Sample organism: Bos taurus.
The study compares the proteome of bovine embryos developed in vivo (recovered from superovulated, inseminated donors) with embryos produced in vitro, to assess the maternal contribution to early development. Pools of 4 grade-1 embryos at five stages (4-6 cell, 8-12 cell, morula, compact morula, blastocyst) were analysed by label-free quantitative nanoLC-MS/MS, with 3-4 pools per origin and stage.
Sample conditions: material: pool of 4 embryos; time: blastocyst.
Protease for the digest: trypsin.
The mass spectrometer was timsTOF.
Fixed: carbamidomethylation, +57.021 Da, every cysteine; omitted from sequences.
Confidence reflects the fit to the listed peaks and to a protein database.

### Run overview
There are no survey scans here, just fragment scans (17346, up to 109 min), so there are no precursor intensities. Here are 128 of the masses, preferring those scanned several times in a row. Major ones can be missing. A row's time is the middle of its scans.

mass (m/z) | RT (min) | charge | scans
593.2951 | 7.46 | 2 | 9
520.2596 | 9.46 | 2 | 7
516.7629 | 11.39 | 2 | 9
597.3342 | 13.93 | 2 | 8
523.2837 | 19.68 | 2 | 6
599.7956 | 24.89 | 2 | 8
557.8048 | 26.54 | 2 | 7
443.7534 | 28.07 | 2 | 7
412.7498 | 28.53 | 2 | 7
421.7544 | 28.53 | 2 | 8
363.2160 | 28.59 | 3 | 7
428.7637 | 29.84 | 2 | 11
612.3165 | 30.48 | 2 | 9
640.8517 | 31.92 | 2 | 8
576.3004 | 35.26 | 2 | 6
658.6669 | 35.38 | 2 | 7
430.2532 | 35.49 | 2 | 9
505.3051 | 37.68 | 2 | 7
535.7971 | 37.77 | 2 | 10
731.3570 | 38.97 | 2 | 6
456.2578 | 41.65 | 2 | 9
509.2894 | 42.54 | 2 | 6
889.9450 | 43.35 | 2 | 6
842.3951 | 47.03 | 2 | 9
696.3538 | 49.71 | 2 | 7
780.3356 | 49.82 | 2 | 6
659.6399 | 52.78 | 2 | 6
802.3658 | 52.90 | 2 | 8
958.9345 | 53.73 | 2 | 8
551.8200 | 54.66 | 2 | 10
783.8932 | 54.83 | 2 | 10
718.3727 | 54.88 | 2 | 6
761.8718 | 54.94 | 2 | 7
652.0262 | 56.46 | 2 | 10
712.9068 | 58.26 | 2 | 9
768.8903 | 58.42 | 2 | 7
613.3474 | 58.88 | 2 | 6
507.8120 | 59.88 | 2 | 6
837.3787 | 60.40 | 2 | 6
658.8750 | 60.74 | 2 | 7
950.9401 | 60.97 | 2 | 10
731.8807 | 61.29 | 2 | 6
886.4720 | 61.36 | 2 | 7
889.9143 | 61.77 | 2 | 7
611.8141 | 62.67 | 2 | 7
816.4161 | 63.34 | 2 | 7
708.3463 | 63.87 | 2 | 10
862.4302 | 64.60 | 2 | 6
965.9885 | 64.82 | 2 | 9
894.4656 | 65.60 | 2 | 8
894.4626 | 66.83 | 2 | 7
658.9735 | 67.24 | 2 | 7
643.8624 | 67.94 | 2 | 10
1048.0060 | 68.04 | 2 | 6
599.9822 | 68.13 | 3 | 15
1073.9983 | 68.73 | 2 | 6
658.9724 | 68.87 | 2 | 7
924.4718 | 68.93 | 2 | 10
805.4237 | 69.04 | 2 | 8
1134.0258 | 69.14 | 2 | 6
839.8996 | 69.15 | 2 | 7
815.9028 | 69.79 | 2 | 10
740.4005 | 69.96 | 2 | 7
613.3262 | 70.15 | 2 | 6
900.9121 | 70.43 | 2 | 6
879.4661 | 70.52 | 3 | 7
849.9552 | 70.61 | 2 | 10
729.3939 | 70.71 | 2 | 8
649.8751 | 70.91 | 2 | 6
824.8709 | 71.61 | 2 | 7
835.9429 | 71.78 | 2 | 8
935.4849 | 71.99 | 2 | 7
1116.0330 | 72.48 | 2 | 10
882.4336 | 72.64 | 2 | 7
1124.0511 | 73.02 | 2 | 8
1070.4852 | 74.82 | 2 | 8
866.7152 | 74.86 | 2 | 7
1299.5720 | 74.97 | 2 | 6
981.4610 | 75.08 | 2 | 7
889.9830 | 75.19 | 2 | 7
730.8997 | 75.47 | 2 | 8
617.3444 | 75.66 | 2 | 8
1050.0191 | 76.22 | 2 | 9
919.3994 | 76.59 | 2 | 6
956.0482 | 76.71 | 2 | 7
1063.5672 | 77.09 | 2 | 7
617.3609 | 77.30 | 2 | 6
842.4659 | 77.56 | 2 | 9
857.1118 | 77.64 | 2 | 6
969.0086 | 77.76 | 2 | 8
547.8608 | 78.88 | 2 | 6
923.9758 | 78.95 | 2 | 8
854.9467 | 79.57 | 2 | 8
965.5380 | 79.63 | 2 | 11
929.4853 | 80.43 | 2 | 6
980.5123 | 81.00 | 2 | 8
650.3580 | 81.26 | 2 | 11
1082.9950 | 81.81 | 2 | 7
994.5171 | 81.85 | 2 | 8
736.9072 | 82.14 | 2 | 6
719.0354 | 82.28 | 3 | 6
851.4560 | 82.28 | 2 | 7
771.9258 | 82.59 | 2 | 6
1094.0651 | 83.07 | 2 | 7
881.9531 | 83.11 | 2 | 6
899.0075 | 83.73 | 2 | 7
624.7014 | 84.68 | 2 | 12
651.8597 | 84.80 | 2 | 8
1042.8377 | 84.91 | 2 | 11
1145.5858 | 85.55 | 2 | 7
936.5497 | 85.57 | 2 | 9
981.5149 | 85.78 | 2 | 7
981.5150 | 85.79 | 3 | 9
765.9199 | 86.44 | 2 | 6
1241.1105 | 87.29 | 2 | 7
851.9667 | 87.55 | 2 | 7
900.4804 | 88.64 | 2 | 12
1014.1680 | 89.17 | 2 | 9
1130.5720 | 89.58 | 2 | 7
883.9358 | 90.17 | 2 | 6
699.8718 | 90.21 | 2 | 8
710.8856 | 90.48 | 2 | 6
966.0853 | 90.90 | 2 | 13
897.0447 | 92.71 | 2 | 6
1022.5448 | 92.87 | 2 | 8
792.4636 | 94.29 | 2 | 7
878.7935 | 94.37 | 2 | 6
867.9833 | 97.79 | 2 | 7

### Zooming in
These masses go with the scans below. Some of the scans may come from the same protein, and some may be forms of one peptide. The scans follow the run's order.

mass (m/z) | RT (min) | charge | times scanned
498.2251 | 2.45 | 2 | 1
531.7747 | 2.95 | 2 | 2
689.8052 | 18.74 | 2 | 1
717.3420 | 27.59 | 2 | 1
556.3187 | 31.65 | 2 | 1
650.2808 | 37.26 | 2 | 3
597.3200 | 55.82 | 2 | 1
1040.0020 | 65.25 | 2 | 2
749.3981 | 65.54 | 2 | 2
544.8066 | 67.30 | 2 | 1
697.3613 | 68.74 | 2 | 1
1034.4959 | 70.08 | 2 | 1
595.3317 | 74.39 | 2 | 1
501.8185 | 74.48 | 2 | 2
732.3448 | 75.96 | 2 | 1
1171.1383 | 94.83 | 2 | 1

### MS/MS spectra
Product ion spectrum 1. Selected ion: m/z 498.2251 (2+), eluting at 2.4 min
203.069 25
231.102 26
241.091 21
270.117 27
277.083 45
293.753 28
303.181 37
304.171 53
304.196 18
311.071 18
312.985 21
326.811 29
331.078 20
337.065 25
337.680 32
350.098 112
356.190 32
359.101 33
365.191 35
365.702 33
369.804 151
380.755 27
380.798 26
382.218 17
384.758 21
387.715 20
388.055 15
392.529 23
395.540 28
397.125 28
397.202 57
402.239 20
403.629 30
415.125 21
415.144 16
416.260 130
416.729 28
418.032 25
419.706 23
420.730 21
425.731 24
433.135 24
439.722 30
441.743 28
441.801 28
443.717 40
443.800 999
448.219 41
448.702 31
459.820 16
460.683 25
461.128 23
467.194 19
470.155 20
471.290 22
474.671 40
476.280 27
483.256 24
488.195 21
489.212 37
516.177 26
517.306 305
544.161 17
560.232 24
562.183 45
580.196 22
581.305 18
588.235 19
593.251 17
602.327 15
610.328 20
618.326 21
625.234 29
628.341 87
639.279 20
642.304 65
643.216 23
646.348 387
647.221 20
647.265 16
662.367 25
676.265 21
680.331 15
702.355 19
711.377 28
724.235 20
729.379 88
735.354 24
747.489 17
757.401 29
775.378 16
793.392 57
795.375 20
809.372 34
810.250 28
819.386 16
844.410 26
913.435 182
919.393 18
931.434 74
Best candidate: SDM[+15.9949]ETLQR (prob. 0.99)
Source protein: Threonine--tRNA ligase 1, cytoplasmic (TARS1, Q3ZBV8)
Assigned peaks: 203.07 b2; 303.18 y2; 350.10 b3; 397.20 y6^2+; 416.26 y3; 461.13 b4-H2O; 489.21 prec-H2O^2+; 517.31 y4; 562.18 b5-H2O; 580.20 b5; 628.34 y5-H2O; 646.35 y5; 775.38 y6-H2O; 793.39 y6

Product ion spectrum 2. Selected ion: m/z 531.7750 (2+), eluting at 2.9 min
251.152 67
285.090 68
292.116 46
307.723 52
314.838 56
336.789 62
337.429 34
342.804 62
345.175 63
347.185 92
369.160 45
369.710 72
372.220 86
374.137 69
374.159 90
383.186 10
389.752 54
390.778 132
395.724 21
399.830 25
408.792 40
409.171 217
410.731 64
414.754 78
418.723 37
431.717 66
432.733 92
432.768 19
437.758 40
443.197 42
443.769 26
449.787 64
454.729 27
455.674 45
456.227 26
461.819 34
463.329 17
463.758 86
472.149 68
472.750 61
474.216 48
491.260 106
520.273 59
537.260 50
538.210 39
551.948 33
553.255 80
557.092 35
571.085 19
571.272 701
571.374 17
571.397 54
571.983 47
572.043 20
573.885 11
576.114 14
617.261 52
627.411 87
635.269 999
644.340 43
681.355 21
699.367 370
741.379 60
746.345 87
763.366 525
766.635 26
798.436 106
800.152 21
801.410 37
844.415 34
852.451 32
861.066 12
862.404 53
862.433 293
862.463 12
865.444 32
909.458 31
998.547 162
Best candidate: SLVKPEM[+15.9949]DK (prob. 0.99)
Source protein: Nuclear autoantigenic sperm protein (NASP, Q2T9P4)
Assigned peaks: 345.18 y3-CH4SO; 374.14 int(PEM[+15.9949]); 409.17 y3; 431.72 y7^2+; 474.22 y4-CH4SO; 538.21 y4; 571.27 y5-CH4SO; 617.26 y5-H2O; 635.27 y5; 746.35 y6-NH3; 763.37 y6; 801.41 b7; 844.42 y7-H2O; 862.43 y7

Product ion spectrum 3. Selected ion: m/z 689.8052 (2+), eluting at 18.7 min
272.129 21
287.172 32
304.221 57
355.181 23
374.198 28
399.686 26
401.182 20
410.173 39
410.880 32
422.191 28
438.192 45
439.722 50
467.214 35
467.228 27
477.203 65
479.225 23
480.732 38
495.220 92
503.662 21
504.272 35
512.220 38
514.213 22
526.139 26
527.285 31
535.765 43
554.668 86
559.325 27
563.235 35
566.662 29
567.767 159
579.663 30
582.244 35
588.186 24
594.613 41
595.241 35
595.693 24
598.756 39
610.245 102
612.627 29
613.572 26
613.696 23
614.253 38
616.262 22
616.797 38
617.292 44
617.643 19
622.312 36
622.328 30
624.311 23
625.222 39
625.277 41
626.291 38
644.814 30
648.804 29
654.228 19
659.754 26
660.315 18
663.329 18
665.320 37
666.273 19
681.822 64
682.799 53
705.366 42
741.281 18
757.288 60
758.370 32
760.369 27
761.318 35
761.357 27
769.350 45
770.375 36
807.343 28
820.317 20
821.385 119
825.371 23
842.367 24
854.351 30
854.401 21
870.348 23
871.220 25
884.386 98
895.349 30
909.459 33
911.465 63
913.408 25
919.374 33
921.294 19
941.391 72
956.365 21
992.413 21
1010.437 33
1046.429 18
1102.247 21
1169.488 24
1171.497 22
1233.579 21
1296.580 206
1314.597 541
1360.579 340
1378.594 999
Best candidate: EDLHDM[+15.9949]LASM[+15.9949]GK (prob. 0.90)
Source protein: a variant or close relative of Myosin regulatory light polypeptide 9 (MYL9, Q5E9E2)
Assigned peaks: 287.17 y3-CH4SO; 467.23 a4; 477.20 b4-H2O; 495.22 b4; 535.77 y10-CH4SO^2+; 567.77 y10^2+; 610.25 b5; 622.33 y6; 625.28 y11^2+; 757.29 b6; 769.35 y7; 884.39 y8; 913.41 a8; 941.39 b8; 1010.44 b9-H2O; 1378.59 prec

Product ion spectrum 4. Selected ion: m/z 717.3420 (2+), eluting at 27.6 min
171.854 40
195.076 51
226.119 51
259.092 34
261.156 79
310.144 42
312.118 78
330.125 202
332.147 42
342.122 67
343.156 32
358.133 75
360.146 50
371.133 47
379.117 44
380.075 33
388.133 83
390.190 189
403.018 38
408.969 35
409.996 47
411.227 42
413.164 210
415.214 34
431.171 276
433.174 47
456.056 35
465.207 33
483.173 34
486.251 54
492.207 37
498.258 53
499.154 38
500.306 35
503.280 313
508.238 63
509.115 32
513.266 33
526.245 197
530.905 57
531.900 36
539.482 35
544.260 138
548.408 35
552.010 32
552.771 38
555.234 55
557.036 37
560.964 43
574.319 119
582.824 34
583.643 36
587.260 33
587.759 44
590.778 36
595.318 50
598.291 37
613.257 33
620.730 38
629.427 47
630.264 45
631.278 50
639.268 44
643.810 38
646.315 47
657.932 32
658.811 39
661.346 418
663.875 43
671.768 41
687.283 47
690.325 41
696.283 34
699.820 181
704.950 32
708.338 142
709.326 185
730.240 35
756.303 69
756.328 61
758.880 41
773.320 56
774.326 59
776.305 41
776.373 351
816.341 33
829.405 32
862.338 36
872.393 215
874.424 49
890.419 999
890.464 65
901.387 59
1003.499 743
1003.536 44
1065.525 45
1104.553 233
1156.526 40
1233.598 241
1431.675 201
Best candidate: AEETLNDSALENK (prob. 0.99)
Source protein: Nuclear autoantigenic sperm protein (NASP, Q2T9P4)
Assigned peaks: 259.09 int(EE); 261.16 y2; 312.12 b3-H2O; 330.13 b3; 390.19 y3; 413.16 b4-H2O; 431.17 b4; 486.25 y4-NH3; 503.28 y4; 526.25 b5-H2O; 544.26 b5; 552.77 y10^2+; 574.32 y5; 661.35 y6; 708.34 prec-H2O^2+; 756.30 b7-NH3; 773.32 b7; 776.37 y7; 872.39 y8-H2O; 890.42 y8; 1003.50 y9; 1104.55 y10; 1233.60 y11

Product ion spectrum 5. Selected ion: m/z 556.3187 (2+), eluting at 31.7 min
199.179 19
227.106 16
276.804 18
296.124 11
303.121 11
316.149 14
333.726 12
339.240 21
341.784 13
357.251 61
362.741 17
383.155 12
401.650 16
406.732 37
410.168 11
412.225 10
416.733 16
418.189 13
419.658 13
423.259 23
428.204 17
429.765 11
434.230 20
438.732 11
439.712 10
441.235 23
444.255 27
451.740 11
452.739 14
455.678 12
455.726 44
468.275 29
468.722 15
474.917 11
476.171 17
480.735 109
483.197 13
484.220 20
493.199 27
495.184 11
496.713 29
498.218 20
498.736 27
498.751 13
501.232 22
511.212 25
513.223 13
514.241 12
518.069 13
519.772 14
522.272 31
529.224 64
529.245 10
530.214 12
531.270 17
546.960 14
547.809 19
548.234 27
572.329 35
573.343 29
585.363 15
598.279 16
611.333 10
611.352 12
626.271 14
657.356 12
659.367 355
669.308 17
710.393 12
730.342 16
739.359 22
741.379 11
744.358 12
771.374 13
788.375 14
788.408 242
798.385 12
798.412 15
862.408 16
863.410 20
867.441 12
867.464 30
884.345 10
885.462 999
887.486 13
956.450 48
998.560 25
Best candidate: LLPESSQPLK (prob. 0.99)
Source protein: Thioredoxin-related transmembrane protein 1 (TMX1, Q0Z7W6)
Assigned peaks: 199.18 a2; 339.24 y3-H2O; 357.25 y3; 434.23 y8-H2O^2+; 468.28 y4-NH3; 529.22 int(PESSQ); 547.81 prec-NH3^2+; 626.27 int(PESSQP); 659.37 y6; 788.41 y7; 867.44 y8-H2O; 885.46 y8

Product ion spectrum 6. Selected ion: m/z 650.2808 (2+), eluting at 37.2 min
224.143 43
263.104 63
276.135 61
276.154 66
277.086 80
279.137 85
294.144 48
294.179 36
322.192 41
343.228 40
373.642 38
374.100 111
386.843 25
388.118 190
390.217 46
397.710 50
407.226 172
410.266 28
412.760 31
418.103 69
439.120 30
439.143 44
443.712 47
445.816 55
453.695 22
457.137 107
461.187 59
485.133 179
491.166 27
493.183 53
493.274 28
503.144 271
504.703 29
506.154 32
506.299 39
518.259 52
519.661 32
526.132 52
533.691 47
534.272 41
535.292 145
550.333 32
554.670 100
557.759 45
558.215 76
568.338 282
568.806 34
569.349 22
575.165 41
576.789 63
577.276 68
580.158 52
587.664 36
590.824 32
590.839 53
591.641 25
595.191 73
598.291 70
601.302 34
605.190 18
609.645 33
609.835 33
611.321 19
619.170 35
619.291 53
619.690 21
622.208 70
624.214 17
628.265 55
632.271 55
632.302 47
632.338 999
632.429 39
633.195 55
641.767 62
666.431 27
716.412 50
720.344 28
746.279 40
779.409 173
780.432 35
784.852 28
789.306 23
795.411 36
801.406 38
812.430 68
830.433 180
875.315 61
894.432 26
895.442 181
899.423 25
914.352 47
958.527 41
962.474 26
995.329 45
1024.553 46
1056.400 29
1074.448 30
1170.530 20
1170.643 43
Best candidate: EEM[+15.9949]DFPQLM[+15.9949]K (prob. 0.99)
Source protein: Eukaryotic translation initiation factor 3 subunit D (EIF3D, Q3T122)
Assigned peaks: 276.14 y2-H2O; 294.14 y2; 388.12 b3-H2O; 390.22 y6^2+; 407.23 y3; 503.14 b4-H2O; 518.26 y4-NH3; 535.29 y4; 568.34 y5-CH4SO; 632.34 y5; 641.77 prec-NH3^2+; 779.41 y6; 830.43 y7-CH4SO; 875.32 b7-H2O; 894.43 y7; 1170.53 y9

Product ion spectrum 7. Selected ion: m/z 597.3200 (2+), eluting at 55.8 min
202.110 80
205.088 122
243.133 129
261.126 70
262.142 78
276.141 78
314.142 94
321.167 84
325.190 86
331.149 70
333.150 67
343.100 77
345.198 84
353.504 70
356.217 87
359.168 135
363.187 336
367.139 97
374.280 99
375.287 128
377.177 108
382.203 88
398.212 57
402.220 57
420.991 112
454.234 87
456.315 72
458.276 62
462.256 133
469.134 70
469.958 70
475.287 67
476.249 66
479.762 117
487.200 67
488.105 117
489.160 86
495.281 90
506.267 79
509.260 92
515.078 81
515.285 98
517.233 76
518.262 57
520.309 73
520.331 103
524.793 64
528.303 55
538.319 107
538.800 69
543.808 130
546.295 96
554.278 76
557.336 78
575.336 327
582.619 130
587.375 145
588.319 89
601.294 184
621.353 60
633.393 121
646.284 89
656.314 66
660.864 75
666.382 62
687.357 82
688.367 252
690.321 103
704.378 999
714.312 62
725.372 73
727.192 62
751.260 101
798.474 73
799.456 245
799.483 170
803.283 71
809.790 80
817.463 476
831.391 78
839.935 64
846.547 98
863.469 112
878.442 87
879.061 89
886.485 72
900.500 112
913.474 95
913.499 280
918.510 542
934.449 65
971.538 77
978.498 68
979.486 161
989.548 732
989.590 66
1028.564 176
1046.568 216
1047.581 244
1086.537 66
Best candidate: FGATLEIVTDK (prob. 0.99)
Source protein: Eukaryotic peptide chain release factor subunit 1 (ETF1, Q0VCX5)
Assigned peaks: 243.13 int(LE); 262.14 y2; 356.22 int(LEI); 359.17 b4-H2O; 363.19 y3; 377.18 b4; 462.26 y4; 495.28 y9^2+; 575.34 y5; 588.32 prec-H2O^2+; 601.29 b6-H2O; 687.36 y6-NH3; 704.38 y6; 799.46 y7-H2O; 817.46 y7; 900.50 y8-H2O; 918.51 y8; 971.54 y9-H2O; 989.55 y9; 1028.56 y10-H2O; 1046.57 y10

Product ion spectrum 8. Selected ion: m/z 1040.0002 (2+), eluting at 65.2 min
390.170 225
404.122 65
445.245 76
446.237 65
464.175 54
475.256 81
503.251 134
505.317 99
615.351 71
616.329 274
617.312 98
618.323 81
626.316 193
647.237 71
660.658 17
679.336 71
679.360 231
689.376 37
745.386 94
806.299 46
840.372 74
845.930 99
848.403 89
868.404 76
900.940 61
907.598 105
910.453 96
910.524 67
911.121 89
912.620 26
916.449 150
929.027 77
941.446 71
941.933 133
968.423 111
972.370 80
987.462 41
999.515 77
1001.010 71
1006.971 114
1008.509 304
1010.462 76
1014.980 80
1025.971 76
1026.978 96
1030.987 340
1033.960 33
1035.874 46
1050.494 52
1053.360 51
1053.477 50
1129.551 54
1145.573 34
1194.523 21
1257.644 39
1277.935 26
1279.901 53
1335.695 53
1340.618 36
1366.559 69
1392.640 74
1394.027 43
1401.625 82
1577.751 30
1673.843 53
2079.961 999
Best candidate: M[+15.9949]IELLADNINSGNPSSM[+15.9949]LK (prob. 0.90)
Source protein: HEAT repeat-containing protein 1 (HEATR1, F1MDU9)
Assigned peaks: 390.17 b3; 475.26 a4; 503.25 b4; 616.33 b5; 900.94 y17-H2O^2+; 916.45 b8; 1030.99 prec-H2O^2+; 1050.49 y10; 1145.57 y11-H2O; 1392.64 y13

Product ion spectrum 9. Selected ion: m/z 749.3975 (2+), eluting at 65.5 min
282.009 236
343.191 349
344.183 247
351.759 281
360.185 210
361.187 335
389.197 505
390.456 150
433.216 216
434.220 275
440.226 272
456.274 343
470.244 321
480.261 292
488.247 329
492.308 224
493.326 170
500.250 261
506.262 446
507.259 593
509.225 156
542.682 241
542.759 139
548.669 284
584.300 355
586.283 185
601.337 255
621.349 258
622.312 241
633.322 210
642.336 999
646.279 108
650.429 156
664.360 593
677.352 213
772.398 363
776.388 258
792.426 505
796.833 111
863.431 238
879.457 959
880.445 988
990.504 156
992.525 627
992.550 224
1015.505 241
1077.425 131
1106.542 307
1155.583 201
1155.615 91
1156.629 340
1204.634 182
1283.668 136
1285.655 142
Best candidate: TLQYLSQGDVVFK (prob. 0.99)
Source protein: Small ribosomal subunit protein mS25 (MRPS25, P82669)
Assigned peaks: 440.23 y8^2+; 488.25 b4-H2O; 492.31 y4; 506.26 b4; 601.34 b5-H2O; 633.32 y11-H2O^2+; 642.34 y11^2+; 664.36 y6; 792.43 y7; 879.46 y8; 992.55 y9; 1155.62 y10; 1204.63 b11; 1283.67 y11

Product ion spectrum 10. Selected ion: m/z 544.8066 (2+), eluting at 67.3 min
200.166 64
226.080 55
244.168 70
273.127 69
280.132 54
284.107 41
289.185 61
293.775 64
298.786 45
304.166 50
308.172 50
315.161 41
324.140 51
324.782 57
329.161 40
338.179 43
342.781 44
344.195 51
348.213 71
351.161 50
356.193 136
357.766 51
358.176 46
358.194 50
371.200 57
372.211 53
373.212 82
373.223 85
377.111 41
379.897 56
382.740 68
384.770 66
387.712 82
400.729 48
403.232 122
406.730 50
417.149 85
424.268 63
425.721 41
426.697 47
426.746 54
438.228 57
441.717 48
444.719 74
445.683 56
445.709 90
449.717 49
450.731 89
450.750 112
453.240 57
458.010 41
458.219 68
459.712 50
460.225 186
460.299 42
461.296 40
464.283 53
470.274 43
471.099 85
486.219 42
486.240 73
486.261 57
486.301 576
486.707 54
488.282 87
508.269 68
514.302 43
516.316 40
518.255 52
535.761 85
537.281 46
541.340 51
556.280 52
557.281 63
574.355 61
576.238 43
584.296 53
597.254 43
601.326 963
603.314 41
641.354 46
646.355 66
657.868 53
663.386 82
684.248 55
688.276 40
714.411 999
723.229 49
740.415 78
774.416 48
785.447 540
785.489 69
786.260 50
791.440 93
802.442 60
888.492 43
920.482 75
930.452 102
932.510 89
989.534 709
Best candidate: VGFALDLPTR (prob. 0.99)
Source protein: WW domain binding protein 11 (WBP11, E1BNM6)
Assigned peaks: 304.17 b3; 356.19 y3-NH3; 373.22 y3; 470.27 b5-H2O; 486.26 y9-H2O^2+; 486.30 y4; 488.28 b5; 584.30 y5-NH3; 601.33 y5; 603.31 b6; 714.41 y6; 785.45 y7; 932.51 y8; 989.53 y9

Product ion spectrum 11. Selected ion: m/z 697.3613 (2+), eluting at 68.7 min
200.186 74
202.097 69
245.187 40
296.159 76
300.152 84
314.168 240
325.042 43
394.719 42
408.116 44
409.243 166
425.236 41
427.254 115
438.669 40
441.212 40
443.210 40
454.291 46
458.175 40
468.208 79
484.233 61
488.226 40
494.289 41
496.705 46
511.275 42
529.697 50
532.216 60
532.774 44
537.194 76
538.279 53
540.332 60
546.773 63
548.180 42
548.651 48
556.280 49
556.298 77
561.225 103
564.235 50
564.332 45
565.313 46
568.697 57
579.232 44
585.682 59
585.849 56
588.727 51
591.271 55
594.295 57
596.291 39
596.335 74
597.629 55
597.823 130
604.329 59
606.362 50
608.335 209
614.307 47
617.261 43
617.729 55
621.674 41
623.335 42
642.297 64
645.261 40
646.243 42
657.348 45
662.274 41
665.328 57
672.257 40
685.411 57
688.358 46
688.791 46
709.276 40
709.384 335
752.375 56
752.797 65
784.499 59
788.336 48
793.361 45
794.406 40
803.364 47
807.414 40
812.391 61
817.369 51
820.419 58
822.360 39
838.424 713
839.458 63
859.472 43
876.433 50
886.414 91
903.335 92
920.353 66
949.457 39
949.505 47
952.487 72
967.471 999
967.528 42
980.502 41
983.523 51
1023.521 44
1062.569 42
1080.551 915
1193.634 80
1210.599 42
Best candidate: EALLEETNSFLK (prob. 0.99)
Source protein: Myocardial zonula adherens protein (MYZAP, A0A3Q1N3X0)
Assigned peaks: 296.16 b3-H2O; 314.17 b3; 409.24 b4-H2O; 427.25 b4; 484.23 y8^2+; 494.29 y4; 538.28 b5-H2O; 556.30 b5; 608.34 y5; 688.36 prec-H2O^2+; 709.38 y6; 820.42 y7-H2O; 838.42 y7; 949.46 y8-H2O; 967.47 y8; 1080.55 y9; 1193.63 y10

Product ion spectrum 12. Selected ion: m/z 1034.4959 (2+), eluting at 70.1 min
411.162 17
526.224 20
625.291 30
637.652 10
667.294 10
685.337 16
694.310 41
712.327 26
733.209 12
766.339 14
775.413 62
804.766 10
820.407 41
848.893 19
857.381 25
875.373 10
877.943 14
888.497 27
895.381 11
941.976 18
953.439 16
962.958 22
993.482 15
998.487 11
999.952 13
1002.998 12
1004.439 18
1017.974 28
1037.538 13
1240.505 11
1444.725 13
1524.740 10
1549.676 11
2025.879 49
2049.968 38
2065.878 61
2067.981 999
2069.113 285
Best candidate: EGQNPVSYTGM[+15.9949]LGTEDLLK (prob. 0.90)
Source protein: Thioredoxin domain containing 16 (TXNDC16, A0A3Q1M6P4)
Assigned peaks: 411.16 b4-H2O; 526.22 b5; 625.29 b6; 694.31 b7-H2O; 712.33 b7; 775.41 y7; 820.41 y15^2+; 857.38 b8-H2O; 875.37 b8; 888.50 y8; 1524.74 y14-H2O; 2067.98 prec

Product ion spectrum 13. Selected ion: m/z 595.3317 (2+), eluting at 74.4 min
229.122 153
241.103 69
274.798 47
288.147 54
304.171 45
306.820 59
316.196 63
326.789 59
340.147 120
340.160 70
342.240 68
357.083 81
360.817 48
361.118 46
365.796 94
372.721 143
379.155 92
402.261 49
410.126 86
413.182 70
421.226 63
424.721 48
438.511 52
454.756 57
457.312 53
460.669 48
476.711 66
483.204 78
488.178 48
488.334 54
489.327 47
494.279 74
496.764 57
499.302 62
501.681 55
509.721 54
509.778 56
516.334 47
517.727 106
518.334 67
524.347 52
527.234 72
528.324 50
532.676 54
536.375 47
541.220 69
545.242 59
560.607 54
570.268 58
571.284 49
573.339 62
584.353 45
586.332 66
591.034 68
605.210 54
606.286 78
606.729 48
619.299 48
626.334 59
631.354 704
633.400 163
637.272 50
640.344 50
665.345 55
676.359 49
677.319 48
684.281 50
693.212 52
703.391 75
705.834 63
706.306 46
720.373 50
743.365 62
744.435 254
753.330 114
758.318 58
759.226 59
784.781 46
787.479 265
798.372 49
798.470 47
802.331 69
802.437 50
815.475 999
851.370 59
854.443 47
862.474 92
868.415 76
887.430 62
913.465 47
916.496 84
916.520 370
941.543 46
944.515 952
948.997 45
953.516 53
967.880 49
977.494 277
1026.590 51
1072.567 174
Best candidate: FRVLDLAEQV (prob. 0.99)
Source protein: Splicing factor 45 (RBM17, A7MB77)
Assigned peaks: 304.17 b2; 372.72 b6^2+; 488.33 a4; 499.30 b4-NH3; 516.33 b4; 586.33 prec-H2O^2+; 631.35 b5; 744.44 b6; 787.48 a7; 815.48 b7; 916.52 a8; 944.52 b8; 1072.57 b9

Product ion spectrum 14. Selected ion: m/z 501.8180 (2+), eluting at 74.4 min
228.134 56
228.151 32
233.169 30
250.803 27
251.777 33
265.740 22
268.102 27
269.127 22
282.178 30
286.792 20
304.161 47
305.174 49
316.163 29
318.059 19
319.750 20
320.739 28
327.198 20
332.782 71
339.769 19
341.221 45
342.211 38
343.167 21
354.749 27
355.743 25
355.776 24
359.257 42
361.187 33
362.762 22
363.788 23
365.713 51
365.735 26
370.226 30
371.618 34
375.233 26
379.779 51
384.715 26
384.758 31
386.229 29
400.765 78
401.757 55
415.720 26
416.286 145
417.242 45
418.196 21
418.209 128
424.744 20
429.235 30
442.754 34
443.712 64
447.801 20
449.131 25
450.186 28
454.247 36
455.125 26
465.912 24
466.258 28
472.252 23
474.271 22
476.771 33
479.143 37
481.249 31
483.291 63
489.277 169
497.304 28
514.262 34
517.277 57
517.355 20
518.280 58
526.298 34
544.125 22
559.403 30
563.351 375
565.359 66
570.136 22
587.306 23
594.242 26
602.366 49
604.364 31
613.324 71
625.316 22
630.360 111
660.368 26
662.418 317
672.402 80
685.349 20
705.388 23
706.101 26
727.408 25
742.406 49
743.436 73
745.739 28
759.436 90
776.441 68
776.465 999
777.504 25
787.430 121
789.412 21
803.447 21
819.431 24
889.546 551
Best candidate: ILNVFGVIK (prob. 0.99)
Source protein: Transferrin receptor protein 1 (TFRC, A0AAA9U1C1)
Assigned peaks: 228.13 int(LN); 282.18 y5^2+; 304.16 int(VFG); 327.20 int(LNV); 341.22 b3; 359.26 y3; 361.19 int(NVF); 416.29 y4; 418.21 int(NVFG); 474.27 int(LNVF); 563.35 y5; 662.42 y6; 743.44 b7; 759.44 y7-NH3; 776.47 y7; 889.55 y8

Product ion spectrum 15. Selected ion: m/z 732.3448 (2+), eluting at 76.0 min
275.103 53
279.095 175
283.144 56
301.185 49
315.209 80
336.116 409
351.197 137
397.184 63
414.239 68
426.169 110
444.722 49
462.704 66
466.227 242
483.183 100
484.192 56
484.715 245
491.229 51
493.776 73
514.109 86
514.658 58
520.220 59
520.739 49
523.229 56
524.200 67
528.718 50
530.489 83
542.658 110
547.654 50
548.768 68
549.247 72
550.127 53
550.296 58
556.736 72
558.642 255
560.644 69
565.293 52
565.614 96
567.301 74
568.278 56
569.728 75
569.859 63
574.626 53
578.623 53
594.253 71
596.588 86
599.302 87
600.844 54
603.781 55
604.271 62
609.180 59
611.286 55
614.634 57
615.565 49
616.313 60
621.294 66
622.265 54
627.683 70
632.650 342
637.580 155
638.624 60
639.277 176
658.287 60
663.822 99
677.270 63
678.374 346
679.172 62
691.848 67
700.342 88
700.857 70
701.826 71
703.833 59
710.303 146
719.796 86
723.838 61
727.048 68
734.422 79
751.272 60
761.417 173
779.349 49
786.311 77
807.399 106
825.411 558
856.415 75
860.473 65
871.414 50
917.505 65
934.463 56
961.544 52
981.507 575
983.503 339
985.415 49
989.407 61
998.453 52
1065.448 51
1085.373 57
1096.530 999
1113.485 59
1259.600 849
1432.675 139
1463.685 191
Best candidate: GFYDGVM[+15.9949]LVDGFK (prob. 0.99)
Source protein: Leucine--tRNA ligase, cytoplasmic (LARS1, A0A3S5ZPT9)
Assigned peaks: 336.12 int(YDG); 351.20 y3; 466.23 y4; 483.18 b4; 548.77 y10^2+; 565.29 y5; 621.29 y11-H2O^2+; 639.28 b6; 678.37 y6; 700.34 prec-CH4SO^2+; 703.83 y12^2+; 723.84 prec-NH3^2+; 761.42 y7-CH4SO; 786.31 b7; 807.40 y7-H2O; 825.41 y7; 917.51 y9-CH4SO; 934.46 b9-CH4SO; 981.51 y9; 998.45 b9; 1096.53 y10; 1113.49 b10; 1259.60 y11; 1463.69 prec

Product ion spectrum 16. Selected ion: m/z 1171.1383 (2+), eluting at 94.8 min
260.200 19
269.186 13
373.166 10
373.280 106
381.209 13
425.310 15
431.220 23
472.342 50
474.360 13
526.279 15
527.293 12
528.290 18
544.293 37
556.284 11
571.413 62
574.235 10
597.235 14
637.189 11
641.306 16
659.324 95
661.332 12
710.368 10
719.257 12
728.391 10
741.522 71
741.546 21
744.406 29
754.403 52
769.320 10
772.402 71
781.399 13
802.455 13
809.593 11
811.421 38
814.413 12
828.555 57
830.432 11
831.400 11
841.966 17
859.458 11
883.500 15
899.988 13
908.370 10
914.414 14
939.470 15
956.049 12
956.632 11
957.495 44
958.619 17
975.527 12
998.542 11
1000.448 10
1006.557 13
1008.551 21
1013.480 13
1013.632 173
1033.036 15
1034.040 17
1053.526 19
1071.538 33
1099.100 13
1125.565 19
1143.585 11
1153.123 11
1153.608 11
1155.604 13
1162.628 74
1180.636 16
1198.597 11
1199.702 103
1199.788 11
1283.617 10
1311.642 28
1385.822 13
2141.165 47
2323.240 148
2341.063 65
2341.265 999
Best candidate: SLETLDLGQNAWGQSGIVVLLK (prob. 0.99)
Source protein: NACHT domain-containing protein (LOC100301263, G3N2C1)
Assigned peaks: 260.20 y2; 373.28 y3; 425.31 int(IVVL); 431.22 b4; 472.34 y4; 526.28 b5-H2O; 544.29 b5; 571.41 y5; 641.31 b6-H2O; 659.32 b6; 741.52 y7; 754.40 b7-H2O; 772.40 b7; 811.42 b8-H2O; 828.56 y8; 939.47 b9-H2O; 956.05 y18^2+; 956.63 y9; 957.50 b9; 1006.56 y19^2+; 1013.63 y10; 1053.53 b10-H2O; 1071.54 b10; 1162.63 prec-NH3^2+; 1199.70 y11; 1311.64 b12-NH3; 2141.17 y20; 2341.27 prec

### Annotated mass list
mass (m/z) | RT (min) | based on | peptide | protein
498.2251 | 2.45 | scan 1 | SDM[+15.9949]ETLQR | TARS1
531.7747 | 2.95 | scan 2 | SLVKPEM[+15.9949]DK | NASP
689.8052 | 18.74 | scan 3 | EDLHDM[+15.9949]LASM[+15.9949]GK | a variant or close relative of MYL9
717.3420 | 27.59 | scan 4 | AEETLNDSALENK | NASP
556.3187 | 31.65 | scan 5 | LLPESSQPLK | TMX1
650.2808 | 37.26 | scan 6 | EEM[+15.9949]DFPQLM[+15.9949]K | EIF3D
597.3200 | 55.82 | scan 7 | FGATLEIVTDK | ETF1
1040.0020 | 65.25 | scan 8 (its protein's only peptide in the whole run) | M[+15.9949]IELLADNINSGNPSSM[+15.9949]LK | HEATR1 (rests on one peptide)
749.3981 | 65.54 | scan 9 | TLQYLSQGDVVFK | MRPS25
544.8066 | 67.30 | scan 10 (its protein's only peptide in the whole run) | VGFALDLPTR | WBP11 (rests on one peptide)
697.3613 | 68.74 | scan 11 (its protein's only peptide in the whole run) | EALLEETNSFLK | MYZAP (rests on one peptide)
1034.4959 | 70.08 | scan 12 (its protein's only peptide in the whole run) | EGQNPVSYTGM[+15.9949]LGTEDLLK | TXNDC16 (rests on one peptide)
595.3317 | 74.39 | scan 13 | FRVLDLAEQV | RBM17
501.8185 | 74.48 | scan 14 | ILNVFGVIK | TFRC
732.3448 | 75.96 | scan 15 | GFYDGVM[+15.9949]LVDGFK | LARS1
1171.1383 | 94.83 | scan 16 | SLETLDLGQNAWGQSGIVVLLK | NACHT domain-containing protein (G3N2C1)

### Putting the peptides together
- Scans 2 and 4: 2 peptides of Nuclear autoantigenic sperm protein (NASP, Q2T9P4). These scans cover residues 164-172 and 479-491 of its 777 residues.